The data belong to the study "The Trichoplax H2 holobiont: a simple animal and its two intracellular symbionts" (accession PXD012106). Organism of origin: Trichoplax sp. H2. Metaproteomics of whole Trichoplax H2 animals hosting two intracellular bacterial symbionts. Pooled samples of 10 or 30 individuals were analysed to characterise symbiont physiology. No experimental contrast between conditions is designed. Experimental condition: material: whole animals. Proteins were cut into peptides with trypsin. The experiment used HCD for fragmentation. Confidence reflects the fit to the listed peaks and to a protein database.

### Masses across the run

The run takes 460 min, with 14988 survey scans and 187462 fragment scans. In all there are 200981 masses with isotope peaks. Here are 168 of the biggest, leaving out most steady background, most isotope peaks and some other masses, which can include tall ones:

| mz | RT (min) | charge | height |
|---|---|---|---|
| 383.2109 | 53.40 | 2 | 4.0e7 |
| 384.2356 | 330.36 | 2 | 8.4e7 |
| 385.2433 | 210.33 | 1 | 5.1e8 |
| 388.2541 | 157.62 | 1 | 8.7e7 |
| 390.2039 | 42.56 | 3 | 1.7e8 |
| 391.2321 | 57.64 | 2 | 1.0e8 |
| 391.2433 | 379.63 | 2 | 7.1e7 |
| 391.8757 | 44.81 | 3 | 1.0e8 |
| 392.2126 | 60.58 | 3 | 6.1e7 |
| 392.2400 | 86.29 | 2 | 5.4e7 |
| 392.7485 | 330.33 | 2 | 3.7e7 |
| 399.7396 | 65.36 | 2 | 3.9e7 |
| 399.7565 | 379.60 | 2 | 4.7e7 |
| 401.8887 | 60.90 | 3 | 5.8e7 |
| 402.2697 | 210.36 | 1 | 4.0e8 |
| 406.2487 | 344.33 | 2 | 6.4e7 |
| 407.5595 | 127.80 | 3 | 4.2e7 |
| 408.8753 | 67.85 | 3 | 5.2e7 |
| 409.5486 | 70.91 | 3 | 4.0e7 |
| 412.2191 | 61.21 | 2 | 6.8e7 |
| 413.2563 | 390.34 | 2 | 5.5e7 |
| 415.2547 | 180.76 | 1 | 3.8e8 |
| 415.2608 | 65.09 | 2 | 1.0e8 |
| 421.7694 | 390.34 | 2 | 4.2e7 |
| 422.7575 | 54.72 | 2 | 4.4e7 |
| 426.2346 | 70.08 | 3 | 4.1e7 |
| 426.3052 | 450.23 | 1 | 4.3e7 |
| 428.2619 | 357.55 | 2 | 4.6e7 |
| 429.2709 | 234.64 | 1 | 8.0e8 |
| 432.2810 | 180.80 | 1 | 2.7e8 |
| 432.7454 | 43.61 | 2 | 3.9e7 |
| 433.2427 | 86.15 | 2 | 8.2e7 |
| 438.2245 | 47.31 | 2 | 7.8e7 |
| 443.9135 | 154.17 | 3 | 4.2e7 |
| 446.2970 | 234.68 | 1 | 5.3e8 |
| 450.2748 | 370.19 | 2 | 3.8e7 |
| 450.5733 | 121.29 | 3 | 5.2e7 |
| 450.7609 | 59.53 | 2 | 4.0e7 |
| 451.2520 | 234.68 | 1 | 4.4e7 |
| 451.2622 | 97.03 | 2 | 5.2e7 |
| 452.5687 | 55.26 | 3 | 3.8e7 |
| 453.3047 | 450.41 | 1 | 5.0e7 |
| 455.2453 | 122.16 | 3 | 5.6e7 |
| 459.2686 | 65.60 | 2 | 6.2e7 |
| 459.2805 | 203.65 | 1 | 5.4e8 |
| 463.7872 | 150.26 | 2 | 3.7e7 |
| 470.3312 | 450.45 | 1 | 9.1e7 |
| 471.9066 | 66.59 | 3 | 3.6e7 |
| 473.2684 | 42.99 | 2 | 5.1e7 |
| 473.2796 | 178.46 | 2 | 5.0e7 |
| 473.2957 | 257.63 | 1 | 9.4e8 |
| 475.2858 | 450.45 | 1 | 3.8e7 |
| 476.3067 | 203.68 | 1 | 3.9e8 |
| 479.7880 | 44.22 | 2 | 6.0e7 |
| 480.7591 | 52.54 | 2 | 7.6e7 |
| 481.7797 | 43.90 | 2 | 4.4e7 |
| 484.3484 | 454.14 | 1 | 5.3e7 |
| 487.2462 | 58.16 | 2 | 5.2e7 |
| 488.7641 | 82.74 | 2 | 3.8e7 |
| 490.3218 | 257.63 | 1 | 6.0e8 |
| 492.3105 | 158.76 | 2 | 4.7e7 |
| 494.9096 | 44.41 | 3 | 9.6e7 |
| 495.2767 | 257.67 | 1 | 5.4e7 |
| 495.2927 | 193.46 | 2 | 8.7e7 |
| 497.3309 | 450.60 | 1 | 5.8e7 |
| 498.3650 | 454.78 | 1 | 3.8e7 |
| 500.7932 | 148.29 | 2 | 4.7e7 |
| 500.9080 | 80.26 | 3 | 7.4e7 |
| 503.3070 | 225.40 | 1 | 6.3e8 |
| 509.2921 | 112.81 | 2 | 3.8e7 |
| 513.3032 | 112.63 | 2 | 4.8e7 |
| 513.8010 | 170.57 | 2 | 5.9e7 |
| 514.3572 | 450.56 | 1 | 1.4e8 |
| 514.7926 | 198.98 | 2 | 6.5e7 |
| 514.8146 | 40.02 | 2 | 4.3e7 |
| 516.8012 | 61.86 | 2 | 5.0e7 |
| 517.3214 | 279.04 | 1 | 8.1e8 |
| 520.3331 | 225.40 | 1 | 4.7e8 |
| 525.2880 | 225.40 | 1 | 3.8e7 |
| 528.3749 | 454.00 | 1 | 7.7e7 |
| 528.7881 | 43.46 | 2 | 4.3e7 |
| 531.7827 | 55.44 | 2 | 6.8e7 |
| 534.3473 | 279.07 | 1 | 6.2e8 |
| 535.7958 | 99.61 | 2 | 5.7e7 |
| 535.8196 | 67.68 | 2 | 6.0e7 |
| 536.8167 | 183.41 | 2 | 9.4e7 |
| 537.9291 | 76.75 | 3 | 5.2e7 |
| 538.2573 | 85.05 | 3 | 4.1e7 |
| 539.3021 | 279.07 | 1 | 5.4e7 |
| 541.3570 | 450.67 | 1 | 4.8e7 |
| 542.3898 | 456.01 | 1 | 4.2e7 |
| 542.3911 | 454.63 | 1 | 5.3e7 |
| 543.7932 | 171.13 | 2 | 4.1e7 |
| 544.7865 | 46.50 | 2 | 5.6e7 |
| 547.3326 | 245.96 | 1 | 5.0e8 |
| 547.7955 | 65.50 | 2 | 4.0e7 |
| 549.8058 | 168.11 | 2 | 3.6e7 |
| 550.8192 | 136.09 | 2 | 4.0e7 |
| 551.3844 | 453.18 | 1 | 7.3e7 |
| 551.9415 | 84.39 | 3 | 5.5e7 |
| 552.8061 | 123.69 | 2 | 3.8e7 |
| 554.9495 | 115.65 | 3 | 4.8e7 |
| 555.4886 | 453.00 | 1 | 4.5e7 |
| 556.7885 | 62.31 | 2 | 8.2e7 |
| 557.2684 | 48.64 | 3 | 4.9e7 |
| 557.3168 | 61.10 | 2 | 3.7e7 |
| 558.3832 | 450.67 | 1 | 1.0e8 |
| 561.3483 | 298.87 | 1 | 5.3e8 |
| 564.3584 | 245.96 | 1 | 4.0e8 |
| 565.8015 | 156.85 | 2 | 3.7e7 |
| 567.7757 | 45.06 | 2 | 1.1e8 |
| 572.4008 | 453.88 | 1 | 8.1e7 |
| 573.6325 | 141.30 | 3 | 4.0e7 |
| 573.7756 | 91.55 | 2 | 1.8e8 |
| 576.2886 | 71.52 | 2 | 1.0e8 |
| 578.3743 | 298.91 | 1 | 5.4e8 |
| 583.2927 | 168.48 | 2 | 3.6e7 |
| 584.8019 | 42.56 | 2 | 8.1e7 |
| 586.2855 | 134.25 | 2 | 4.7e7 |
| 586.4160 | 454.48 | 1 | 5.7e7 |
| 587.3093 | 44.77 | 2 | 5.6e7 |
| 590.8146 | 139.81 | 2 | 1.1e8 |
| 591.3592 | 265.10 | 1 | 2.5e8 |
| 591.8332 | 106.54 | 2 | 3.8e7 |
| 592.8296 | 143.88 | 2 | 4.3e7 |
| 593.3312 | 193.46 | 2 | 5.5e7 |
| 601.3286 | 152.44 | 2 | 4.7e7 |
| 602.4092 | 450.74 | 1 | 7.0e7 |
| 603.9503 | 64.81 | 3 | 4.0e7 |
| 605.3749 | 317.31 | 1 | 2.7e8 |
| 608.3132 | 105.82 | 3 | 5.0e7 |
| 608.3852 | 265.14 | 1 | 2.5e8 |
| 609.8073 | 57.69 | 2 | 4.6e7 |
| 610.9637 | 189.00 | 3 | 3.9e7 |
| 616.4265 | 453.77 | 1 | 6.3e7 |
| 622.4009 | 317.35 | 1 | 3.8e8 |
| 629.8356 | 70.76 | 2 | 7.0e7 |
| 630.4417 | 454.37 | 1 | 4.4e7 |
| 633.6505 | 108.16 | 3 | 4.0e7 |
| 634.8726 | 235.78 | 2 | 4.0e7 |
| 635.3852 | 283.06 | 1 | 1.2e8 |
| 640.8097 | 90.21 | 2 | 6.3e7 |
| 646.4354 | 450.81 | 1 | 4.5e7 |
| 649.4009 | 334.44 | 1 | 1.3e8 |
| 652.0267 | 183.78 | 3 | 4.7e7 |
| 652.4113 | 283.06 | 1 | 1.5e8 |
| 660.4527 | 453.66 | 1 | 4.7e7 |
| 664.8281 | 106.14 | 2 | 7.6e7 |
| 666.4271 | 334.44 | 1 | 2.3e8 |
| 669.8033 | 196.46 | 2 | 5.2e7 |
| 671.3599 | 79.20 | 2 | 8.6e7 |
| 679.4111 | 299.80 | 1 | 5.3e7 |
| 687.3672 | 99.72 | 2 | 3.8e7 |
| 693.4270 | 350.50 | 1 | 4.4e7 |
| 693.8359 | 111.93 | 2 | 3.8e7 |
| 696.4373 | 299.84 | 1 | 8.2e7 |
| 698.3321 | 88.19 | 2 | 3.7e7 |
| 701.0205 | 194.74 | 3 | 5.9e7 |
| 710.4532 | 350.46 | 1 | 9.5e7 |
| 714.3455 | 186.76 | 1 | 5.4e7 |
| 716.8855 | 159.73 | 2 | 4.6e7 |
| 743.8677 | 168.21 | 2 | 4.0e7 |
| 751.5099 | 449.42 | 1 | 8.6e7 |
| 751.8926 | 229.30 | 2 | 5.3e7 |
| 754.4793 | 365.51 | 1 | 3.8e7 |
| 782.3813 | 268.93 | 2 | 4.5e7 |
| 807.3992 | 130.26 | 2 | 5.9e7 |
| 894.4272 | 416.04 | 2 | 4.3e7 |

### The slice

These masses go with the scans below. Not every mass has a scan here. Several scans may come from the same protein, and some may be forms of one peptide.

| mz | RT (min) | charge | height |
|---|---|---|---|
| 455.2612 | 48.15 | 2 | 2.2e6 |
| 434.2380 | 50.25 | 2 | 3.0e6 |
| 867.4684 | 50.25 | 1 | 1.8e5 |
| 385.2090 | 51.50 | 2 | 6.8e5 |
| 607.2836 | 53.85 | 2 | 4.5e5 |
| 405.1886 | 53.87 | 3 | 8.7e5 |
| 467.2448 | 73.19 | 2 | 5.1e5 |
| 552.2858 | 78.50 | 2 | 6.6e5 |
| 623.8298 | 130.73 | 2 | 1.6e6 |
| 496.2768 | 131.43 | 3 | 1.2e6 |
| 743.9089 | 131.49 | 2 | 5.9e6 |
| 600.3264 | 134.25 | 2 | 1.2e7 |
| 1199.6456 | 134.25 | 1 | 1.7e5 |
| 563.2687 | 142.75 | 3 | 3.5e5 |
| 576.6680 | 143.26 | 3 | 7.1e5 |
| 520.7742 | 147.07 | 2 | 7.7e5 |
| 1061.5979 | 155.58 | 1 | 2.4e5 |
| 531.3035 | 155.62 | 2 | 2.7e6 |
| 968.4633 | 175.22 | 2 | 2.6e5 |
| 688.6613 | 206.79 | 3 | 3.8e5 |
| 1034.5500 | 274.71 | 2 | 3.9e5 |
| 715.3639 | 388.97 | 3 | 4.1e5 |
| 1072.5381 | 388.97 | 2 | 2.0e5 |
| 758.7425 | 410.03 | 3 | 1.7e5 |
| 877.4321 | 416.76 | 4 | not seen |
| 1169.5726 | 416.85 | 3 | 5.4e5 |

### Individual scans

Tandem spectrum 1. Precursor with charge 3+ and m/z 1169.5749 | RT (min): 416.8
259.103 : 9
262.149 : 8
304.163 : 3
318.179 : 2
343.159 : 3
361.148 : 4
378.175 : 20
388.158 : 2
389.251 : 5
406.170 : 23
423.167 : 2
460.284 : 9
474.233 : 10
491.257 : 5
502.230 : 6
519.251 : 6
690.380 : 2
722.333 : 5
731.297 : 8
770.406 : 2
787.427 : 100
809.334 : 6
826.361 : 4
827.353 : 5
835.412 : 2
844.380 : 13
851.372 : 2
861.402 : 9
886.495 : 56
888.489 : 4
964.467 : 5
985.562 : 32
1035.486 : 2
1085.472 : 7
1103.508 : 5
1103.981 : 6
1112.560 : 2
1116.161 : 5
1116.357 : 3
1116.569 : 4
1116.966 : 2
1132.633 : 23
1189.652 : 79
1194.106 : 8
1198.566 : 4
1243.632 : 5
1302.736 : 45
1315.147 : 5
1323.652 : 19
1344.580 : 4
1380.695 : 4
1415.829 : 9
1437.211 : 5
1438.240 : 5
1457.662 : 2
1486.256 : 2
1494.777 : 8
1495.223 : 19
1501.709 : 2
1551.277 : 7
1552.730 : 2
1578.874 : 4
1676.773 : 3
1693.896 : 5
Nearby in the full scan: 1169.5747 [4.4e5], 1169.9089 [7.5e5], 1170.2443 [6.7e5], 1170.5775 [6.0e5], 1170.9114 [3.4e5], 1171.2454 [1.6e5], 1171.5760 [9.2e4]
Candidate sequences:
#1 GSNFIDNIC[Carbamidomethyl]VYAESDKDYIIGFVVPTEATLR: near certain
From: long-chain-fatty-acid--CoA ligase (TRIADDRAFT_36885, B3RIX4, Trichoplax adhaerens)
Fragment assignments:
- y7, 787.43
- y11, 1189.65
- y8, 886.50
- y12, 1302.74
- y9, 985.56
- y10, 1132.63
- b4, 406.17
- a4, 378.18
- y23^2, 1323.65
- b8-NH3, 844.38
- b3, 259.10
- b8, 861.40
- y13, 1415.83
- y4, 460.28
- y21^2, 1194.11
- b7-NH3, 731.30
- y27^2, 1551.28
- b5-NH3, 502.23
- b5, 519.25
- a5, 491.26
- y25^2, 1437.21
- y22^2, 1243.63
- y23-NH3^2, 1315.15
- y15, 1693.90
- y3, 389.25
- y14, 1578.87
- internal IDN, 343.16
- internal GFV, 304.16
- internal IGF, 318.18
- b4-H2O, 388.16
- y20^2, 1112.56
- internal C[Carbamidomethyl]VY, 423.17
- y6, 690.38
- y7-NH3, 770.41

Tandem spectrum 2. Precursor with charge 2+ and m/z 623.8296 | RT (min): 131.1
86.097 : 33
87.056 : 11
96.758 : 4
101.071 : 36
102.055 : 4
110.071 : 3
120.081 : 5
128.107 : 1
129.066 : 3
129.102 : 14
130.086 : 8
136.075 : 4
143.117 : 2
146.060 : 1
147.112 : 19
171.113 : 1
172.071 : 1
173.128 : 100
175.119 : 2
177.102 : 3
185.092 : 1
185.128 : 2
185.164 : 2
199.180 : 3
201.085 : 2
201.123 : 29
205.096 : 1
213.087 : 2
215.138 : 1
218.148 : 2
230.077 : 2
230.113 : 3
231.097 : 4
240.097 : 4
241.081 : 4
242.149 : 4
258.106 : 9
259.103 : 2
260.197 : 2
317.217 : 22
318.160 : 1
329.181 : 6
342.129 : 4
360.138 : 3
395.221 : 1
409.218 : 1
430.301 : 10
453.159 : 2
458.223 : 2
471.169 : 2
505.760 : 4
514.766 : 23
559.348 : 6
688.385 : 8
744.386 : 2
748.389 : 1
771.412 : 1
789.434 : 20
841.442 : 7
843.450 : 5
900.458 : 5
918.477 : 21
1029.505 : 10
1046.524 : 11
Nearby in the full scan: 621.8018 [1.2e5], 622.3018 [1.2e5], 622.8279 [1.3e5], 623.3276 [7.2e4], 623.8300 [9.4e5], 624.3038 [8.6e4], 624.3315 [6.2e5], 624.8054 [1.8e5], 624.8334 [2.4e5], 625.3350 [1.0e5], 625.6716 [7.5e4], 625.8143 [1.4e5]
Candidate sequences:
#1 SLQETEEIGLK: near certain
From: long-chain-fatty-acid--CoA ligase (TRIADDRAFT_36885, B3RIX4, Trichoplax adhaerens)
Fragment assignments:
- a2, 173.13
- immonium Q, 101.07
- immonium L/I, 86.10
- b2, 201.12
- y9-H2O^2, 514.77
- y3, 317.22
- y8, 918.48
- y7, 789.43
- y1, 147.11
- y1-H2O, 129.10
- y9, 1046.52
- y4, 430.30
- y9-NH3, 1029.51
- internal QE, 258.11
- y6, 688.39
- y1-NH3, 130.09
- y5, 559.35
- b3, 329.18
- y8-H2O, 900.46
- internal LQ, 242.15
- immonium E, 102.06
- internal ETE-H2O, 342.13
- internal ET, 231.10
- internal QE-H2O, 240.10
- internal QE-CO, 230.11
- internal ETE, 360.14
- internal IG-CO, 143.12
- y2, 260.20
- internal ET-H2O, 213.09
- b4, 458.22
- internal IG, 171.11
- y7^2, 395.22

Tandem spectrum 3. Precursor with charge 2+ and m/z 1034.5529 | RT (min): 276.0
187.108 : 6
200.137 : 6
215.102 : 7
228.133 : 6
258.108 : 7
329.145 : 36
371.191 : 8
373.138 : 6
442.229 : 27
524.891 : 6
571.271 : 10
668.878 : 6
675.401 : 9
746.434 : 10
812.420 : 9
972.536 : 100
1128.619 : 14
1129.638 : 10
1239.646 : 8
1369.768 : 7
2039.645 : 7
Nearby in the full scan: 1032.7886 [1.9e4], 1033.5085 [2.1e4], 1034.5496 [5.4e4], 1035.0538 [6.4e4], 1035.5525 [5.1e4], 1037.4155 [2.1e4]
Candidate sequences:
#1 DVNIEQLQGVPEAGVGTLTK: near certain
From: long-chain-fatty-acid--CoA ligase (TRIADDRAFT_36885, B3RIX4, Trichoplax adhaerens)
Fragment assignments:
- y10, 972.54
- b3, 329.15
- b4, 442.23
- y12, 1128.62
- y8, 746.43
- b5, 571.27
- b7, 812.42
- y7, 675.40
- y13-NH3, 1239.65
- internal IEQ, 371.19
- b2, 215.10
- internal EQ, 258.11
- y14, 1369.77
- a2, 187.11
- internal NI, 228.13
- internal NI-CO, 200.14

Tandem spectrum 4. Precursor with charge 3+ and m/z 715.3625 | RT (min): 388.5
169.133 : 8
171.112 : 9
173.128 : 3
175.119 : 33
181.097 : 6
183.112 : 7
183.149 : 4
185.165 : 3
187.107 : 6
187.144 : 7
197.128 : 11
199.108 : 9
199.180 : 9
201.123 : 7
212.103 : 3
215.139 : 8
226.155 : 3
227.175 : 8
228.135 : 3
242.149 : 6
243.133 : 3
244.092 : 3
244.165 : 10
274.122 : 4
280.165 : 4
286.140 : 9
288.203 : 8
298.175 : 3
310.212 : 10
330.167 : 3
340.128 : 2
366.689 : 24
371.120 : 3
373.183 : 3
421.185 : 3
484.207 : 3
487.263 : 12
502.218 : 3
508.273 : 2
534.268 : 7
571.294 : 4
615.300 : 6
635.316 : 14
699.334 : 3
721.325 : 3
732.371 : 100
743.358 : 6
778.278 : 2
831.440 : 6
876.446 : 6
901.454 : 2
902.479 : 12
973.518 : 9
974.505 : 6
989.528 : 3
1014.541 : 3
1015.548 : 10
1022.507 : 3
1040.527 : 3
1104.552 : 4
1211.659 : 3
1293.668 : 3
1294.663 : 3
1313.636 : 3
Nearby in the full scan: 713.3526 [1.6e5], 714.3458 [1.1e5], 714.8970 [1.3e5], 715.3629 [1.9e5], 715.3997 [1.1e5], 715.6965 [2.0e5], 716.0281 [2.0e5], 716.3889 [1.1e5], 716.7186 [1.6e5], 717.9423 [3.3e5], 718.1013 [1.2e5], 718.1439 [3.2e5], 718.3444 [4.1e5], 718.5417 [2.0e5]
Candidate sequences:
#1 GDLSELQPTVMAAVPTIMDR: near certain
From: long-chain-fatty-acid--CoA ligase (TRIADDRAFT_36885, B3RIX4, Trichoplax adhaerens)
Fragment assignments:
- y6, 732.37
- y1, 175.12
- y6^2, 366.69
- y5, 635.32
- y9^2, 487.26
- y8, 902.48
- internal VP, 197.13
- y9, 973.52
- internal AV, 171.11
- b3, 286.14
- internal PT, 199.11
- internal VP-CO, 169.13
- internal TI, 215.14
- internal LS-H2O, 183.11
- y4, 534.27
- internal TI-CO, 187.14
- internal LS, 201.12
- b6, 615.30
- b7, 743.36
- internal LQ, 242.15
- y7, 831.44
- internal PT-H2O, 181.10
- internal MAA, 274.12
- y10, 1104.55
- internal PTVMAA, 571.29
- internal PTV-H2O, 280.17
- b5-H2O, 484.21
- internal LS-CO, 173.13
- b5, 502.22
- y3, 421.19
- internal LSE, 330.17
- internal EL, 243.13
- b13, 1313.64
- b10, 1040.53
- b10-H2O, 1022.51
- internal PTV, 298.18

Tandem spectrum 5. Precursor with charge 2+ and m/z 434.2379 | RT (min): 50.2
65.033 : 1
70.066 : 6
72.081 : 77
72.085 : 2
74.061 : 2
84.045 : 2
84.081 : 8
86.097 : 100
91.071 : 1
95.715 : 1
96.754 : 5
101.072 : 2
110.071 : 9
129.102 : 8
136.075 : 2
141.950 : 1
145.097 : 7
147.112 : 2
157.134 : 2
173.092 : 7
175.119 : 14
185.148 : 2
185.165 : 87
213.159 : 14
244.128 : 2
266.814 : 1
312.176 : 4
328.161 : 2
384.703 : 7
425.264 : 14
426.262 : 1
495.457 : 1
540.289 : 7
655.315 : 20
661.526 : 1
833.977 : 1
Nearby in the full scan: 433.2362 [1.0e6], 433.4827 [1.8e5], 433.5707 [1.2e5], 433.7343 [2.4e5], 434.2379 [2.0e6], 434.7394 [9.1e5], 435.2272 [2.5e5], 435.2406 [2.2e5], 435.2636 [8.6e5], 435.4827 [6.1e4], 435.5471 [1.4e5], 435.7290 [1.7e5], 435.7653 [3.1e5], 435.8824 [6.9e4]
Candidate sequences:
#1 VIDDLHR: near certain
From: long-chain-fatty-acid--CoA ligase (TRIADDRAFT_36885, B3RIX4, Trichoplax adhaerens)
Fragment assignments:
- immonium L/I, 86.10
- a2, 185.17
- immonium V, 72.08
- y5, 655.32
- y1, 175.12
- y3, 425.26
- b2, 213.16
- immonium H, 110.07
- y4, 540.29
- y6^2, 384.70
- y2, 312.18
- y5^2, 328.16

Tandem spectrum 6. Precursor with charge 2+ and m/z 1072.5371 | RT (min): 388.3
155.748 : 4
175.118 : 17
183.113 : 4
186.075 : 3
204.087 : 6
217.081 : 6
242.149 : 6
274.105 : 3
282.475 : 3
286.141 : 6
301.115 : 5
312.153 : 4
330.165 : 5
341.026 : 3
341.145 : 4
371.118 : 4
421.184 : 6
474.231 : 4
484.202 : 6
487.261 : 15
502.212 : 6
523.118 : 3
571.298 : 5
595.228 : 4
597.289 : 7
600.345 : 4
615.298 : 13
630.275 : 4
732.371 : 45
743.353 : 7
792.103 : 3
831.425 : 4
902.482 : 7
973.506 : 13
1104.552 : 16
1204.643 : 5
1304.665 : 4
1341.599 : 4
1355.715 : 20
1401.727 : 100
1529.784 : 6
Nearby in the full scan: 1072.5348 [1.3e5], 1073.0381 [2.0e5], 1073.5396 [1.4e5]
Same neutral mass as scan 4, in a different charge state and at about the same time. Shared peaks include scan 4's b7, y1, y3, y6, y7, y8, y9 and y10.
Candidate sequences:
#1 GDLSELQPTVMAAVPTIMDR: near certain
From: long-chain-fatty-acid--CoA ligase (TRIADDRAFT_36885, B3RIX4, Trichoplax adhaerens)
Fragment assignments:
- y13, 1401.73
- y6, 732.37
- y1, 175.12
- y10, 1104.55
- b6, 615.30
- y9, 973.51
- y8, 902.48
- b6-H2O, 597.29
- b7, 743.35
- y3, 421.18
- b3, 286.14
- b5, 502.21
- internal SE, 217.08
- internal LQ, 242.15
- y14, 1529.78
- b5-H2O, 484.20
- internal LSE, 330.17
- internal LSE-H2O, 312.15
- y12, 1304.67
- y7, 831.43

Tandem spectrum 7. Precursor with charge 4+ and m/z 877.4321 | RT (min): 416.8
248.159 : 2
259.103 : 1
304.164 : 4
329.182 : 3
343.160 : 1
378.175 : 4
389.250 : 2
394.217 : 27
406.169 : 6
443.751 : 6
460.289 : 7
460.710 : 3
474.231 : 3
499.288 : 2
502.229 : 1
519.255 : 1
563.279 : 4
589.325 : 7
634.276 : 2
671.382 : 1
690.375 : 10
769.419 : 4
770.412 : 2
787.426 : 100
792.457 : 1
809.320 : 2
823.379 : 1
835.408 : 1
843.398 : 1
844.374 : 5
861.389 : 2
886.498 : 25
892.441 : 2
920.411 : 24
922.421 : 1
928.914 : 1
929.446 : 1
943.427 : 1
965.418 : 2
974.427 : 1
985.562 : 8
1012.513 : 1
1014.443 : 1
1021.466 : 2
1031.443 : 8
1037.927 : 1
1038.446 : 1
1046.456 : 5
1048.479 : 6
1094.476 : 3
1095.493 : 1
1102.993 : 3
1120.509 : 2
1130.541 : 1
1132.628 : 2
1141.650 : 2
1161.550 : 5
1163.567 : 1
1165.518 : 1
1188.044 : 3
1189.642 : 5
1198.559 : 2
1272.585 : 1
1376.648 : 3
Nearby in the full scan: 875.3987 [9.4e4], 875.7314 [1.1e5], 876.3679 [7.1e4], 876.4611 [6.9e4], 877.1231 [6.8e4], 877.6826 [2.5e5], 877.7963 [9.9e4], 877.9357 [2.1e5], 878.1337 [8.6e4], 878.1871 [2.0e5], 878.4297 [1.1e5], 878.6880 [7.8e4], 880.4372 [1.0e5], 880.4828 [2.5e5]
The same neutral mass as scan 1, at another charge and at about the same time. Recurring here: scan 1's y3, y4, y6, y7, y8, y9, y10 and y11.
Candidate sequences:
#1 GSNFIDNIC[Carbamidomethyl]VYAESDKDYIIGFVVPTEATLR: near certain
From: long-chain-fatty-acid--CoA ligase (TRIADDRAFT_36885, B3RIX4, Trichoplax adhaerens)
Fragment assignments:
- y7, 787.43
- y7^2, 394.22
- y8, 886.50
- y6, 690.38
- y9, 985.56
- y5, 589.33
- y4, 460.29
- y8^2, 443.75
- b4, 406.17
- y11, 1189.64
- b8-NH3, 844.37
- b18^2, 1046.46
- a4, 378.18
- y7-H2O, 769.42
- internal GFV, 304.16
- b21^2, 1188.04
- b19^2, 1102.99
- b19-NH3^2, 1094.48
- y10, 1132.63
- b10, 1120.51
- y3, 389.25
- y7-NH3, 770.41
- b6, 634.28
- b8-H2O, 843.40
- b3, 259.10
- b5-NH3, 502.23
- b5, 519.26
- internal IDN, 343.16
- b18-NH3^2, 1037.93

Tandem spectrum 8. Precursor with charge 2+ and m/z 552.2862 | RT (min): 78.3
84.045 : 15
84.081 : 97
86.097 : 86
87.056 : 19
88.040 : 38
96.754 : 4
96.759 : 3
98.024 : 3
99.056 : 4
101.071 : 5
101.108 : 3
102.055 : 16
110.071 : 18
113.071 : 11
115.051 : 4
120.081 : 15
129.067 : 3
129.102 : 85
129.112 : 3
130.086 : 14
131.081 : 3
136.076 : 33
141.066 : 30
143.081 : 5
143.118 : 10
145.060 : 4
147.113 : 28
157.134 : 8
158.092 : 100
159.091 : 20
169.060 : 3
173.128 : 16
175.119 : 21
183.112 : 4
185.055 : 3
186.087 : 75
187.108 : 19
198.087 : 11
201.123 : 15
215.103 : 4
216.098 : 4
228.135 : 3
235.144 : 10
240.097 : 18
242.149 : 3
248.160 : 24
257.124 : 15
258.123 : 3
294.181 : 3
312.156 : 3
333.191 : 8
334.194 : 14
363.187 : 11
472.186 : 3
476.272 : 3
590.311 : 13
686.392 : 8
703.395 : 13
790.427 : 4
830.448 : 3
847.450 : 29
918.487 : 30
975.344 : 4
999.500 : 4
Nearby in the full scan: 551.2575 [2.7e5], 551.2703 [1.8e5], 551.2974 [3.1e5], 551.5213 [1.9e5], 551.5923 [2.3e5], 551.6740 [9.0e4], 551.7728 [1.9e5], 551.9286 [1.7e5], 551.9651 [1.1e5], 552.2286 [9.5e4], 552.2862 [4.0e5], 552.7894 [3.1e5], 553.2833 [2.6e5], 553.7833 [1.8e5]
Candidate sequences:
#1 NAAGSLNIDTK: near certain
From: long-chain-fatty-acid--CoA ligase (TRIADDRAFT_36885, B3RIX4, Trichoplax adhaerens)
Fragment assignments:
- a2, 158.09
- immonium K-NH3, 84.08
- immonium L/I, 86.10
- y1-H2O, 129.10
- b2, 186.09
- immonium D, 88.04
- y9, 918.49
- y8, 847.45
- y1, 147.11
- y2, 248.16
- a1, 87.06
- b3-NH3, 240.10
- internal SL-CO, 173.13
- b3, 257.12
- internal SL, 201.12
- y1-NH3, 130.09
- y6, 703.40
- y5, 590.31
- y3, 363.19
- internal AGS-H2O, 198.09
- internal AG-CO, 101.07
- internal AA, 143.08
- internal GS, 145.06
- y7, 790.43
- internal SL-H2O, 183.11
- internal AGS, 216.10
- b2-NH3, 169.06
- internal AG, 129.07
- y4, 476.27
- immonium K, 101.11
- internal LN, 228.14

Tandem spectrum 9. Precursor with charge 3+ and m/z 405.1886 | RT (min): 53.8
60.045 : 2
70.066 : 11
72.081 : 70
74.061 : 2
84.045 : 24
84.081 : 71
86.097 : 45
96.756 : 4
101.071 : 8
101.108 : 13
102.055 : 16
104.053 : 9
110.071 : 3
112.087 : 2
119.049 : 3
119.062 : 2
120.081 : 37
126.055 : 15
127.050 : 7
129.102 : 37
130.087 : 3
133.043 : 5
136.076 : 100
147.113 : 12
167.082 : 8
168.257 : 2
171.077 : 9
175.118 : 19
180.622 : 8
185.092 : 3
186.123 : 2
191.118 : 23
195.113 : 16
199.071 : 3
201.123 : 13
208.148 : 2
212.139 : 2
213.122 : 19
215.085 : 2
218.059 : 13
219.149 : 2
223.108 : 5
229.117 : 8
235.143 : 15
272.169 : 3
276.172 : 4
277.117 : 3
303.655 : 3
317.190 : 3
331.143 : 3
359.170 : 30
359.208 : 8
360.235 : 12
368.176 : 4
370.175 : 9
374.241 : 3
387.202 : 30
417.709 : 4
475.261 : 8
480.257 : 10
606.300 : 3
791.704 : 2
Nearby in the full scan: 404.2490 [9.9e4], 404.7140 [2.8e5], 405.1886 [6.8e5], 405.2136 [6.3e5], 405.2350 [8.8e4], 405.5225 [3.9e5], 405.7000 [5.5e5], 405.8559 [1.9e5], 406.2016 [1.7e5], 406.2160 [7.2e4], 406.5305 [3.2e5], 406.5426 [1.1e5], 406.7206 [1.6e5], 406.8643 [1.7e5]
Candidate sequences:
#1 ESYVEMDGKR: near certain
From: long-chain-fatty-acid--CoA ligase (TRIADDRAFT_36885, B3RIX4, Trichoplax adhaerens)
Fragment assignments:
- immonium Y, 136.08
- immonium K-NH3, 84.08
- immonium V, 72.08
- y6-H2O^2, 359.17
- immonium E-H2O, 84.05
- y1, 175.12
- a1, 102.06
- immonium K, 101.11
- y3, 360.24
- immonium M, 104.05
- y3^2, 180.62
- y4, 475.26
- y6^2, 368.18
- y7^2, 417.71
- y5^2, 303.66
- b2-H2O, 199.07
- y5, 606.30
- immonium S, 60.05
- immonium R-NH3, 112.09

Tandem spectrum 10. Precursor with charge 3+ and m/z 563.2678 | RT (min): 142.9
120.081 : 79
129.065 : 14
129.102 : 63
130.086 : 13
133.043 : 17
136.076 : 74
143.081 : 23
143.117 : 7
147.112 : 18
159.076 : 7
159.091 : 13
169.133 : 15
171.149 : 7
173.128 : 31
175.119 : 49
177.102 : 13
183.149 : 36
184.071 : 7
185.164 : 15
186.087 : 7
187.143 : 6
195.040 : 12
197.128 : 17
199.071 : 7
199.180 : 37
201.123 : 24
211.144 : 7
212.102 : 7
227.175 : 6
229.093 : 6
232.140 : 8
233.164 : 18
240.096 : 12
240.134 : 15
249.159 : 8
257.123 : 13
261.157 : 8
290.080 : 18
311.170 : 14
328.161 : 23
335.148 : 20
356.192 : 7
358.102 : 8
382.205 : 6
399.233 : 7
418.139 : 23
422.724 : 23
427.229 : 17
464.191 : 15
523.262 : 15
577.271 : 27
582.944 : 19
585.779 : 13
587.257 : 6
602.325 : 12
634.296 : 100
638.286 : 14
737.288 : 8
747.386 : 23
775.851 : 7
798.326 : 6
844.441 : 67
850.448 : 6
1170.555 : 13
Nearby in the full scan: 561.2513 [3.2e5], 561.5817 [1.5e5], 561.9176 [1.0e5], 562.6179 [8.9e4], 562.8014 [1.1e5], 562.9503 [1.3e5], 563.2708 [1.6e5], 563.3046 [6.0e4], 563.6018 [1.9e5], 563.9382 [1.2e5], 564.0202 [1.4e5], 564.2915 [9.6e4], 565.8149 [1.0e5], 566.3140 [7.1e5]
Candidate sequences: not identified

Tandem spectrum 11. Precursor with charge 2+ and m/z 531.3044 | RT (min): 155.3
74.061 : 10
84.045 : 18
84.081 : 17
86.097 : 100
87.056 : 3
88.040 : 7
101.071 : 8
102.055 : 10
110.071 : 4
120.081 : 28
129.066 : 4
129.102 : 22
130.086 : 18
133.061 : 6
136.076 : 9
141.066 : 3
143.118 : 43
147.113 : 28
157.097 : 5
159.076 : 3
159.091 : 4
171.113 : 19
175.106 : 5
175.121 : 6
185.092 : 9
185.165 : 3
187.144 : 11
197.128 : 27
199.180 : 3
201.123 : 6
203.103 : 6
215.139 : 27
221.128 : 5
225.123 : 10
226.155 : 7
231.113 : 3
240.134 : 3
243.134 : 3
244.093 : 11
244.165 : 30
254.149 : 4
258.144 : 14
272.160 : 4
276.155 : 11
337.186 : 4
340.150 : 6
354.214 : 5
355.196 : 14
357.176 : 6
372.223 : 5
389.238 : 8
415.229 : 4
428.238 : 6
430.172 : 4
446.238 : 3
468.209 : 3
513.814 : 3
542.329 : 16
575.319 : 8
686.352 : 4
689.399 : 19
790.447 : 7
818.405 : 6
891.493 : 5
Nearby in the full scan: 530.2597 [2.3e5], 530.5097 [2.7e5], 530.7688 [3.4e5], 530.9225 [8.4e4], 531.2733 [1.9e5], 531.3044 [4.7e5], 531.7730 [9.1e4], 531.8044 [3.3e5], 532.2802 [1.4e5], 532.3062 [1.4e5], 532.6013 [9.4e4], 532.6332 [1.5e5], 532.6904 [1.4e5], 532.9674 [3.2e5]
Candidate sequences:
#1 GLTTFGIQPK: near certain
From: long-chain-fatty-acid--CoA ligase (TRIADDRAFT_36885, B3RIX4, Trichoplax adhaerens)
Fragment assignments:
- immonium L/I, 86.10
- a2, 143.12
- y2, 244.17
- immonium F, 120.08
- y1, 147.11
- internal LT-H2O, 197.13
- internal LT, 215.14
- y1-H2O, 129.10
- y6, 689.40
- b2, 171.11
- y1-NH3, 130.09
- immonium Q-NH3, 84.05
- immonium K-NH3, 84.08
- y5, 542.33
- b4-H2O, 355.20
- internal LT-CO, 187.14
- immonium T, 74.06
- internal TT-H2O, 185.09
- immonium Q, 101.07
- y2-H2O, 226.16
- y7, 790.45
- internal TT, 203.10
- y3-H2O, 354.21
- y8, 891.49
- internal TT-CO, 175.11
- y3, 372.22
- b3-H2O, 254.15
- b3, 272.16
- internal FGIQ, 446.24

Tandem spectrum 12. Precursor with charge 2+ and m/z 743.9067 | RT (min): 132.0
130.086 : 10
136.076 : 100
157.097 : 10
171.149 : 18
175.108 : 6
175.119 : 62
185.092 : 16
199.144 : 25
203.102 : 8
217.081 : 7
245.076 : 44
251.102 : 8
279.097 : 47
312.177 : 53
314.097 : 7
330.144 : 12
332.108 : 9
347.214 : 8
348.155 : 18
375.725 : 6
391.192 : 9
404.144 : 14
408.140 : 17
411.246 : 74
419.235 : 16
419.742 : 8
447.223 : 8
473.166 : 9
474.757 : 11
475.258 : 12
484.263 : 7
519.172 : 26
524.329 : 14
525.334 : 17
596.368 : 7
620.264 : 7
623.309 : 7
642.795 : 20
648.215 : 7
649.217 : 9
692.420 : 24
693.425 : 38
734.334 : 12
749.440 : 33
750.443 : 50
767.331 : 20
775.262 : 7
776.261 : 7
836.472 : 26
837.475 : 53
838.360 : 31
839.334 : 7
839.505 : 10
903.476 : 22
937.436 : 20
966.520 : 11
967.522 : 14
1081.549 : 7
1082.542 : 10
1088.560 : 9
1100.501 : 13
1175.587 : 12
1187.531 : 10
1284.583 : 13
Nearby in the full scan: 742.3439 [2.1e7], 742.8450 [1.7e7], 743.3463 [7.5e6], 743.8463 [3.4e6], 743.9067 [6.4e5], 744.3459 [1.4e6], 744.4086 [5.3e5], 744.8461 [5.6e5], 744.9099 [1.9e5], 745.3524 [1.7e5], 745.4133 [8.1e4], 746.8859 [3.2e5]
Candidate sequences:
#1 VVLSGGAPLSTETQK: very likely
From: long-chain-fatty-acid--CoA ligase (TRIADDRAFT_36885, B3RIX4, Trichoplax adhaerens)
Fragment assignments:
- b2, 199.14
- y8, 903.48
- a2, 171.15
- y12, 1175.59
- y1-NH3, 130.09
- y11, 1088.56
Probably co-isolated: TTPSYVAFNDSER (2+, m/z 743.84): y1 175.12, b2 203.10, y3 391.19, y5 620.26, y6 767.33, y8 937.44, y9 1100.50, y10 1187.53, y11 1284.58

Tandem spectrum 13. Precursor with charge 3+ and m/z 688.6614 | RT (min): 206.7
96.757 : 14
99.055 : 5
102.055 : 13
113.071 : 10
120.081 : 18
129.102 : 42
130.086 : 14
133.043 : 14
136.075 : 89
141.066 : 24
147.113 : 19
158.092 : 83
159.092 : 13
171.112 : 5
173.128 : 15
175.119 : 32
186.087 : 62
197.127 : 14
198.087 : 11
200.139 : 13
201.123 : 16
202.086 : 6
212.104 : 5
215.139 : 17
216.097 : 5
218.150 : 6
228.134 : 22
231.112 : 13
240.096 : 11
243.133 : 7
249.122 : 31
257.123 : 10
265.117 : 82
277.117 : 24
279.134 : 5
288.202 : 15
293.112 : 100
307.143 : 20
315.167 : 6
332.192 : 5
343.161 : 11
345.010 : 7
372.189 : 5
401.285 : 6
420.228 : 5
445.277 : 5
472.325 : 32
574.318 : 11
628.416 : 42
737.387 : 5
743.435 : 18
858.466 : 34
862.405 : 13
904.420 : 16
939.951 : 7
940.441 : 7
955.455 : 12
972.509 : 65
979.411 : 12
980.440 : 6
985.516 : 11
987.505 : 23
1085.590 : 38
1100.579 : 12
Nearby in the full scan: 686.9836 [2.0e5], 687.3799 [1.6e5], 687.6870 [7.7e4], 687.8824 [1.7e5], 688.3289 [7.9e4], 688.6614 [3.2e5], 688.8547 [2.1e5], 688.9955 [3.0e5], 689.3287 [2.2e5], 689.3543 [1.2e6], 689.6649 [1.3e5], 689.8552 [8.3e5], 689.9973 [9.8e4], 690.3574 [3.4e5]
Against scan 8, the neutral mass is about 960.40 Da heavier. The peaks in common include that scan's b2, b3 and y1.
Candidate sequences:
#1 NAAGSLNIDTKDWEELC[Carbamidomethyl]K: very likely
From: long-chain-fatty-acid--CoA ligase (TRIADDRAFT_36885, B3RIX4, Trichoplax adhaerens)
Fragment assignments:
- a2, 158.09
- b2, 186.09
- y1-H2O, 129.10
- y2, 307.14
- y1, 147.11
- y15^2, 904.42
- y1-NH3, 130.09
- immonium C(cam), 133.04
- immonium E, 102.06
- immonium W, 159.09
- y7, 979.41
- internal NID, 343.16
- b3-NH3, 240.10
- internal AGS-H2O, 198.09
- b3, 257.12
- y16^2, 939.95
- b10-NH3, 940.44
- internal SLN, 315.17
- internal GSLN, 372.19
- internal AGS, 216.10
- y3, 420.23
Probably co-isolated: YEINDDGVAILR (2+, m/z 689.35): y1 175.12, y2 288.20, b2 293.11, y3 401.29, y4 472.33, y6 628.42, y7 743.44, y8 858.47, y9 972.51, y10 1085.59

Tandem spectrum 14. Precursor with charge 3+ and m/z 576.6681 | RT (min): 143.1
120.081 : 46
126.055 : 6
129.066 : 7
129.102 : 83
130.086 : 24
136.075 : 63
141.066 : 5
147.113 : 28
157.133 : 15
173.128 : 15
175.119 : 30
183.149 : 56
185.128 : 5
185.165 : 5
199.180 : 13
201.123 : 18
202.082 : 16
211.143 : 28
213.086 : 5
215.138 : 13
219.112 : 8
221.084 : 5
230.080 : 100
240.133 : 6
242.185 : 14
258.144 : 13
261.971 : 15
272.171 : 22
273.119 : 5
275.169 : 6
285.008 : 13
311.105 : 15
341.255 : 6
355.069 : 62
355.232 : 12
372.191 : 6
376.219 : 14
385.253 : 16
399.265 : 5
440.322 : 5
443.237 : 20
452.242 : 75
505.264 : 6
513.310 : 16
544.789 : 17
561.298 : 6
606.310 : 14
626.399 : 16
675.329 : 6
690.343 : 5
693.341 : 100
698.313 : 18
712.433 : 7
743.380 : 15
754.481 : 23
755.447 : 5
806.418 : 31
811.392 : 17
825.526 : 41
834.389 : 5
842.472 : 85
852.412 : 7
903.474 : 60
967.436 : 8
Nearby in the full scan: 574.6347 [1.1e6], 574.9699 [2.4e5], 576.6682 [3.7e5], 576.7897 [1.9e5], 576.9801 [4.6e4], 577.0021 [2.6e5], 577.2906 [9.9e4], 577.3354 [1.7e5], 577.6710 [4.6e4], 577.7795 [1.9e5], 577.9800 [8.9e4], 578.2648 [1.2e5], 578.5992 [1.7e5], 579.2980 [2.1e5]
Candidate sequences:
#1 IKVVLSGGAPLSTETQK: near certain
From: long-chain-fatty-acid--CoA ligase (TRIADDRAFT_36885, B3RIX4, Trichoplax adhaerens)
Fragment assignments:
- y6, 693.34
- y1-H2O, 129.10
- y8^2, 452.24
- y8, 903.47
- b9, 825.53
- y7, 806.42
- y1, 147.11
- y1-NH3, 130.09
- b8, 754.48
- y8-H2O^2, 443.24
- y11^2, 544.79
- internal SGG, 202.08
- y5, 606.31
- b2, 242.19
- y3, 376.22
- y2-NH3, 258.14
- y6-H2O, 675.33
- b3, 341.26
- y4, 505.26
- y2, 275.17
- internal SGGA, 273.12
- b4, 440.32
Probably co-isolated: YM[Oxidation]SELQLPR (2+, m/z 576.79): y1 175.12, y2 272.17, b2 311.11, y3 385.25, y4 513.31, y5 626.40, y7 842.47

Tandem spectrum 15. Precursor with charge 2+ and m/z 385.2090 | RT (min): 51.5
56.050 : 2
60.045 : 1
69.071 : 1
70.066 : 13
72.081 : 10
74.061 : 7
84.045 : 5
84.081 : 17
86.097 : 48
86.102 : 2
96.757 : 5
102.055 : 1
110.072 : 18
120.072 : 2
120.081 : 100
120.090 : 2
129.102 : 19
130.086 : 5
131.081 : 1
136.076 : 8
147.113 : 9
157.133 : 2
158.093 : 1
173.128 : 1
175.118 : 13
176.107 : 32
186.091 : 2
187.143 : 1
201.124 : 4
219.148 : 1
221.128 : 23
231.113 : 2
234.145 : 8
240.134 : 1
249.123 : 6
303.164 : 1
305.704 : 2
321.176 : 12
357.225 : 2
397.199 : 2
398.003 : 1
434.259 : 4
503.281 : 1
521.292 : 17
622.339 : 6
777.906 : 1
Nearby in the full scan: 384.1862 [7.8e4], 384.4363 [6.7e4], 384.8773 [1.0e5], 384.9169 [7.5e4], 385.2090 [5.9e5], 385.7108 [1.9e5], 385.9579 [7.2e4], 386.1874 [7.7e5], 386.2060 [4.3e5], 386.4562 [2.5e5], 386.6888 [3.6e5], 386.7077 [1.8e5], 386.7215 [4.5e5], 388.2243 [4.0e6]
Candidate sequences:
#1 FTSLSSK: near certain
From: long-chain-fatty-acid--CoA ligase (TRIADDRAFT_36885, B3RIX4, Trichoplax adhaerens)
Fragment assignments:
- immonium F, 120.08
- immonium L/I, 86.10
- a2, 221.13
- y1-H2O, 129.10
- y5, 521.29
- immonium K-NH3, 84.08
- y3, 321.18
- y1, 147.11
- y2, 234.15
- immonium T, 74.06
- y6, 622.34
- b2, 249.12
- y1-NH3, 130.09
- internal SL, 201.12
- y4, 434.26
- b2-H2O, 231.11
- y5-H2O, 503.28
- internal SL-CO, 173.13
- immonium S, 60.05
- y3-H2O, 303.16

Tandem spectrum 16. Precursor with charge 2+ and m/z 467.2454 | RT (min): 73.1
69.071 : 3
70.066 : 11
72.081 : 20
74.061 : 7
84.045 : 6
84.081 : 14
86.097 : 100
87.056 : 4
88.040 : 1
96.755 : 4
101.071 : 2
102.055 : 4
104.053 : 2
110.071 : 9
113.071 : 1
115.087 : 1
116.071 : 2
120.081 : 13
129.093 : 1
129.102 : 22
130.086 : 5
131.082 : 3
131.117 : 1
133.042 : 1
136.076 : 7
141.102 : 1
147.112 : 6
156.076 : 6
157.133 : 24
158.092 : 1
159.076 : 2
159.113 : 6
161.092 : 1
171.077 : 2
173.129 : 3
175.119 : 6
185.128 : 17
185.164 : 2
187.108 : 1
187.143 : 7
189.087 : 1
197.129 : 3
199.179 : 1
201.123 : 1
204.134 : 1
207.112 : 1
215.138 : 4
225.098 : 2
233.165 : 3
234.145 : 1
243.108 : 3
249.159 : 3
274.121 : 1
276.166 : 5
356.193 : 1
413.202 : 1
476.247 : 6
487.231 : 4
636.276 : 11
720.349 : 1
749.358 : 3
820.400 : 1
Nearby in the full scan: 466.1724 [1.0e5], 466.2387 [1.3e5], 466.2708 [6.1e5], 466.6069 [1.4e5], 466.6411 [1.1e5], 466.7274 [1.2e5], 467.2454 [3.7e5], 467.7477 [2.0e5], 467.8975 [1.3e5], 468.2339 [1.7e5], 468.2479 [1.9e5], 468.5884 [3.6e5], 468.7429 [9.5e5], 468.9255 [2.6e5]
Candidate sequences:
#1 IAIC[Carbamidomethyl]AETR: near certain
From: long-chain-fatty-acid--CoA ligase (TRIADDRAFT_36885, B3RIX4, Trichoplax adhaerens)
Fragment assignments:
- immonium L/I, 86.10
- a2, 157.13
- b2, 185.13
- y5, 636.28
- immonium T, 74.06
- immonium E-H2O, 84.05
- y4, 476.25
- y1, 175.12
- y2, 276.17
- immonium E, 102.06
- y6, 749.36
- y7, 820.40
- internal IC[Carbamidomethyl], 274.12
- y1-NH3, 158.09
- immonium C(cam), 133.04

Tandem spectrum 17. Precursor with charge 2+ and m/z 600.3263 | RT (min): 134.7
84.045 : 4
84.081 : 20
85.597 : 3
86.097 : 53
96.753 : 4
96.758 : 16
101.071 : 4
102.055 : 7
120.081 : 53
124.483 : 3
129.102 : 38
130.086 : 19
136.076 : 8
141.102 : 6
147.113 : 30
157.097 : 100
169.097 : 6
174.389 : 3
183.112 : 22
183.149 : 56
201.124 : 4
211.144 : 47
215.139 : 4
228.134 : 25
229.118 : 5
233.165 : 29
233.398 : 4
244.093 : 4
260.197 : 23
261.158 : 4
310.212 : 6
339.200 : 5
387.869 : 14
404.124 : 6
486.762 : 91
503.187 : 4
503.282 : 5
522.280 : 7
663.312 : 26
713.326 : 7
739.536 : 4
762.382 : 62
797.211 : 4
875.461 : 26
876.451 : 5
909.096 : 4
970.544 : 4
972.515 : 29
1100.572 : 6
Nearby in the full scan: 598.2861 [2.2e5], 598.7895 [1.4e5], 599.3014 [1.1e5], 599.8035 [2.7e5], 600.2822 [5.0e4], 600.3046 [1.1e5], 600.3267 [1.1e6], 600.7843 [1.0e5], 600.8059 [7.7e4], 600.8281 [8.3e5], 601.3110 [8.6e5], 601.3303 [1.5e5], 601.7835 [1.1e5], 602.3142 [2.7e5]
Candidate sequences:
#1 VGAPLVC[Carbamidomethyl]NEIK: near certain
From: long-chain-fatty-acid--CoA ligase (TRIADDRAFT_36885, B3RIX4, Trichoplax adhaerens)
Fragment assignments:
- b2, 157.10
- y8^2, 486.76
- y6, 762.38
- internal PL-CO, 183.15
- immonium L/I, 86.10
- internal PL, 211.14
- a2, 129.10
- y1, 147.11
- y8, 972.52
- y5, 663.31
- y7, 875.46
- b3, 228.13
- y2, 260.20
- immonium K-NH3, 84.08
- y1-NH3, 130.09
- internal PLVC[Carbamidomethyl]NE, 713.33
- y9^2, 522.28
- immonium E, 102.06
- y10, 1100.57
- internal PLV, 310.21
- internal C[Carbamidomethyl]NE, 404.12
- internal AP-CO, 141.10
- internal AP, 169.10
- internal GAPL, 339.20
- y4, 503.28
- immonium E-H2O, 84.05
- internal NE, 244.09

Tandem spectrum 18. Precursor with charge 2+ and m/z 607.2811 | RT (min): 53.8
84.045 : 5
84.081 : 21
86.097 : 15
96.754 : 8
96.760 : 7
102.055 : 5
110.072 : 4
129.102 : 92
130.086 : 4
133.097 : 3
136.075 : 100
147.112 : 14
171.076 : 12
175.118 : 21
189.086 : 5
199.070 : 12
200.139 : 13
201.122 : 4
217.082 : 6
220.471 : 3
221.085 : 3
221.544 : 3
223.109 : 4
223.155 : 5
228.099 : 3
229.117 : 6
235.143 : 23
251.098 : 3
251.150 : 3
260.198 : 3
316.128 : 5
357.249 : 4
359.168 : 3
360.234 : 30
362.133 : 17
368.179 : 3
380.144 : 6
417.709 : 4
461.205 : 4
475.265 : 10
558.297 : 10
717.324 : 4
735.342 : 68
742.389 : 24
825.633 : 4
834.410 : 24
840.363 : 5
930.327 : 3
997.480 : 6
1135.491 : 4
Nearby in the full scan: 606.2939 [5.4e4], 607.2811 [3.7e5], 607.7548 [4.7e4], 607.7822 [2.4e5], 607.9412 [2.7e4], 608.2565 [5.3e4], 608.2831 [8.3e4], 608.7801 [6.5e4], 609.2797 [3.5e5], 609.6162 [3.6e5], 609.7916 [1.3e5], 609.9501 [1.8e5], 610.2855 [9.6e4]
Same neutral mass as scan 9, in a different charge state and at about the same time. The peaks in common include that scan's y1, y3, y4, y6^2 and y7^2.
Candidate sequences:
#1 ESYVEMDGKR: near certain
From: long-chain-fatty-acid--CoA ligase (TRIADDRAFT_36885, B3RIX4, Trichoplax adhaerens)
Fragment assignments:
- immonium Y, 136.08
- y6, 735.34
- y3, 360.23
- y7, 834.41
- immonium K-NH3, 84.08
- y1, 175.12
- b3-H2O, 362.13
- b2-H2O, 199.07
- y4, 475.27
- b3, 380.14
- b2, 217.08
- internal VE, 229.12
- y8, 997.48
- a1, 102.06
- a2, 189.09
- immonium E-H2O, 84.05
- internal VE-CO, 201.12
- y7^2, 417.71
- b4-H2O, 461.21
- y6^2, 368.18
- y6-H2O^2, 359.17

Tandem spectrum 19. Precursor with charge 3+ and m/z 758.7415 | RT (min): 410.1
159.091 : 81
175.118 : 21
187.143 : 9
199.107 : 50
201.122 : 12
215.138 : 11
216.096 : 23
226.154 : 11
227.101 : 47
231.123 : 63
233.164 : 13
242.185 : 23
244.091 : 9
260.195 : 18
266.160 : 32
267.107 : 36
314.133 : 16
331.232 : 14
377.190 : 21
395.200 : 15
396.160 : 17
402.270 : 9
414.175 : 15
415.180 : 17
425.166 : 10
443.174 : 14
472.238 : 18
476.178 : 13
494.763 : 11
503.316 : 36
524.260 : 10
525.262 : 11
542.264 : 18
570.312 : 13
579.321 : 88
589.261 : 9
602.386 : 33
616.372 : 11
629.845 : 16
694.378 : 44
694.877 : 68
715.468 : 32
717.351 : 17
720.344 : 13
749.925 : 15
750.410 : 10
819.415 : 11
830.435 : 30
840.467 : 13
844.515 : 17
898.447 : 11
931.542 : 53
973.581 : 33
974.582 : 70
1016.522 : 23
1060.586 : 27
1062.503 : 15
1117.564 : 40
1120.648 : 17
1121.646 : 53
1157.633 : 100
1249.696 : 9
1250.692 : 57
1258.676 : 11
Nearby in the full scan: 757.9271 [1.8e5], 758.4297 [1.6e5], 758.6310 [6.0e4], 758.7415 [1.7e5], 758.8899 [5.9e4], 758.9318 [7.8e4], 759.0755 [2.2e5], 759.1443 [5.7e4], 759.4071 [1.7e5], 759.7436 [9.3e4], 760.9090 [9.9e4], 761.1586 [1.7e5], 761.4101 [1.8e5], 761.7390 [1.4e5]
Candidate sequences:
#1 IKLC[Carbamidomethyl]SDLWTPESELVTAALK: near certain
From: long-chain-fatty-acid--CoA ligase (TRIADDRAFT_36885, B3RIX4, Trichoplax adhaerens)
Fragment assignments:
- y11, 1157.63
- y11^2, 579.32
- immonium W, 159.09
- y9, 931.54
- internal TP, 199.11
- internal PE, 227.10
- b9, 1117.56
- y5, 503.32
- y6, 602.39
- y7, 715.47
- b7, 830.44
- y10, 1060.59
- b8, 1016.52
- b2, 242.19
- y2, 260.20
- b6, 717.35
- internal TPES, 415.18
- y8, 844.52
- y12^2, 629.85
- internal PES, 314.13
- internal PESE, 443.17
- y3, 331.23
- internal LC[Carbamidomethyl]SD, 476.18
- y11-H2O^2, 570.31
- internal VT, 201.12
- y12, 1258.68
- y4, 402.27

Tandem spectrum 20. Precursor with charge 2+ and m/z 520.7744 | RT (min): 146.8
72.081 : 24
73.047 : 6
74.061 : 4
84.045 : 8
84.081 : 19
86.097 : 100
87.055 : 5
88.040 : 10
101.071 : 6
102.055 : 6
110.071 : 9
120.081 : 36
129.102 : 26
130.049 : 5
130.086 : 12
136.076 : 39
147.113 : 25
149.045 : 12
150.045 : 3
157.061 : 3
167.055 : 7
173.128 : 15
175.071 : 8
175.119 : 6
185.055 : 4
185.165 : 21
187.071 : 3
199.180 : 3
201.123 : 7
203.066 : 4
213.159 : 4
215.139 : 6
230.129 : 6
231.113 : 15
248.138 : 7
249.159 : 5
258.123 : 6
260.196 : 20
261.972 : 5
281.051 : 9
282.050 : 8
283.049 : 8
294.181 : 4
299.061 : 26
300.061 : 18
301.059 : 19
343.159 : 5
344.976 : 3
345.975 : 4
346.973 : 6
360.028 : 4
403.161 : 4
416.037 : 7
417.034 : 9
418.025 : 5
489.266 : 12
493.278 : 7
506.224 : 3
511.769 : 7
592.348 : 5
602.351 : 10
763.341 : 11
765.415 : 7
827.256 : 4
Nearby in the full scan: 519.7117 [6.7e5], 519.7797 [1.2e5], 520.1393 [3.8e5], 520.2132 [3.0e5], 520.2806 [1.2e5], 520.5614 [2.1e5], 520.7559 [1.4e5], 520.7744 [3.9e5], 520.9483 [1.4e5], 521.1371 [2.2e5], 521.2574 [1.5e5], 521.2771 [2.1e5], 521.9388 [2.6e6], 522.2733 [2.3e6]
Candidate sequences:
#1 QFYINDIK: near certain
From: long-chain-fatty-acid--CoA ligase (TRIADDRAFT_36885, B3RIX4, Trichoplax adhaerens)
Fragment assignments:
- immonium L/I, 86.10
- immonium Y, 136.08
- immonium F, 120.08
- y1-H2O, 129.10
- y1, 147.11
- y2, 260.20
- immonium K-NH3, 84.08
- y4, 489.27
- y1-NH3, 130.09
- b6-H2O, 763.34
- y5, 602.35
- immonium D, 88.04
- immonium Q-NH3, 84.05
- y6, 765.42
- a2, 248.14
- prec-H2O^2, 511.77
- b2-H2O, 258.12
- a1, 101.07
- internal IND, 343.16
- immonium N, 87.06
- internal YIND, 506.22

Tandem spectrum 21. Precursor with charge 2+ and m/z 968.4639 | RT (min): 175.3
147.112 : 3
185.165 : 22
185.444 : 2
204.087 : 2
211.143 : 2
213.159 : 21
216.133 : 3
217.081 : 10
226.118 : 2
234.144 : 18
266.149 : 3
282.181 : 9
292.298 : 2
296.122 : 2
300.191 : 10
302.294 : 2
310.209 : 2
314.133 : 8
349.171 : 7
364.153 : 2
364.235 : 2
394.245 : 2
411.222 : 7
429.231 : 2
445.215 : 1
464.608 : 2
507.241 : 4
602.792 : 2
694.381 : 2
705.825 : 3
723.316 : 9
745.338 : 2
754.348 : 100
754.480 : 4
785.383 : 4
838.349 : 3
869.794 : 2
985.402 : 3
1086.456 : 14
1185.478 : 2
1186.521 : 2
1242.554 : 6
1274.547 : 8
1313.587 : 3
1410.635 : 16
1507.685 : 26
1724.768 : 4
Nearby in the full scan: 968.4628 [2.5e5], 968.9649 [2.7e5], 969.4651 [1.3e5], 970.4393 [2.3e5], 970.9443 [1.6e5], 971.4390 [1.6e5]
Candidate sequences:
#1 LVSEPPAGVTFDSESADSK: near certain
From: N-terminal E2 ubiquitin-conjugating enzyme (TRIADDRAFT_50463, B3S1U8, Trichoplax adhaerens)
Fragment assignments:
- y15^2, 754.35
- y15, 1507.69
- a2, 185.17
- b2, 213.16
- y2, 234.14
- y14, 1410.64
- y10, 1086.46
- internal SE, 217.08
- b3, 300.19
- b3-H2O, 282.18
- y7, 723.32
- internal SEP, 314.13
- b4-H2O, 411.22
- y3, 349.17
- y12, 1242.55
- y5, 507.24
- internal PPA, 266.15
- y9, 985.40
- y8, 838.35
- y14^2, 705.83
- y13, 1313.59
- y2-H2O, 216.13
- y1, 147.11
- y15-H2O^2, 745.34
- b7, 694.38
- internal SEP-H2O, 296.12
- b4, 429.23
- internal PAG, 226.12

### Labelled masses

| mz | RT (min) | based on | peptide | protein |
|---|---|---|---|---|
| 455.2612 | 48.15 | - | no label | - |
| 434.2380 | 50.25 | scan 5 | VIDDLHR | long-chain-fatty-acid--CoA ligase (B3RIX4) |
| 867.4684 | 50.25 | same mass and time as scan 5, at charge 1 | VIDDLHR | long-chain-fatty-acid--CoA ligase (B3RIX4) |
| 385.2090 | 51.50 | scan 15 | FTSLSSK | long-chain-fatty-acid--CoA ligase (B3RIX4) |
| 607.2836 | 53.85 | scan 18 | ESYVEMDGKR | long-chain-fatty-acid--CoA ligase (B3RIX4) |
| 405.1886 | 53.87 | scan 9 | ESYVEMDGKR | long-chain-fatty-acid--CoA ligase (B3RIX4) |
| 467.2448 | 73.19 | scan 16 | IAIC[Carbamidomethyl]AETR | long-chain-fatty-acid--CoA ligase (B3RIX4) |
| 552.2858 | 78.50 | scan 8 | NAAGSLNIDTK | long-chain-fatty-acid--CoA ligase (B3RIX4) |
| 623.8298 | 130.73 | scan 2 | SLQETEEIGLK | long-chain-fatty-acid--CoA ligase (B3RIX4) |
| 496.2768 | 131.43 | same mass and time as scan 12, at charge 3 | VVLSGGAPLSTETQK | long-chain-fatty-acid--CoA ligase (B3RIX4) |
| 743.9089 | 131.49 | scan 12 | VVLSGGAPLSTETQK | long-chain-fatty-acid--CoA ligase (B3RIX4) |
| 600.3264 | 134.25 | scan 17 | VGAPLVC[Carbamidomethyl]NEIK | long-chain-fatty-acid--CoA ligase (B3RIX4) |
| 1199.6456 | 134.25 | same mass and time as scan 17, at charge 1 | VGAPLVC[Carbamidomethyl]NEIK | long-chain-fatty-acid--CoA ligase (B3RIX4) |
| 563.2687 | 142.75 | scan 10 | no label | - |
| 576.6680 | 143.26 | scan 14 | IKVVLSGGAPLSTETQK | long-chain-fatty-acid--CoA ligase (B3RIX4) |
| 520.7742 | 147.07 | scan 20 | QFYINDIK | long-chain-fatty-acid--CoA ligase (B3RIX4) |
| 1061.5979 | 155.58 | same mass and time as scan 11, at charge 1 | GLTTFGIQPK | long-chain-fatty-acid--CoA ligase (B3RIX4) |
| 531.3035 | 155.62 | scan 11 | GLTTFGIQPK | long-chain-fatty-acid--CoA ligase (B3RIX4) |
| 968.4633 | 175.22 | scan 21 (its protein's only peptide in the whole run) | LVSEPPAGVTFDSESADSK | N-terminal E2 ubiquitin-conjugating enzyme (B3S1U8) (rests on one peptide) |
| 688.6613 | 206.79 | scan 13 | NAAGSLNIDTKDWEELC[Carbamidomethyl]K | long-chain-fatty-acid--CoA ligase (B3RIX4) |
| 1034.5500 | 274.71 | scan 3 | DVNIEQLQGVPEAGVGTLTK | long-chain-fatty-acid--CoA ligase (B3RIX4) |
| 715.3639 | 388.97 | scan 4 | GDLSELQPTVMAAVPTIMDR | long-chain-fatty-acid--CoA ligase (B3RIX4) |
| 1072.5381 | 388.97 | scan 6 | GDLSELQPTVMAAVPTIMDR | long-chain-fatty-acid--CoA ligase (B3RIX4) |
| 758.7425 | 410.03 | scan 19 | IKLC[Carbamidomethyl]SDLWTPESELVTAALK | long-chain-fatty-acid--CoA ligase (B3RIX4) |
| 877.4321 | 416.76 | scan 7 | GSNFIDNIC[Carbamidomethyl]VYAESDKDYIIGFVVPTEATLR | long-chain-fatty-acid--CoA ligase (B3RIX4) |
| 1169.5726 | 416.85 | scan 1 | GSNFIDNIC[Carbamidomethyl]VYAESDKDYIIGFVVPTEATLR | long-chain-fatty-acid--CoA ligase (B3RIX4) |

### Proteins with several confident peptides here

- Scans 1, 2, 3, 4, 5, 6, 7, 8, 9, 11, 12, 13, 14, 15, 16, 17, 18, 19 and 20: 16 peptides of long-chain-fatty-acid--CoA ligase (TRIADDRAFT_36885, B3RIX4, Trichoplax adhaerens). These scans cover residues 60-79, 139-148, 151-158, 209-215, 245-255, 360-379, 435-451, 487-497, 538-547, 592-640, 648-654, 670-689 and 697-704 of its 708 residues.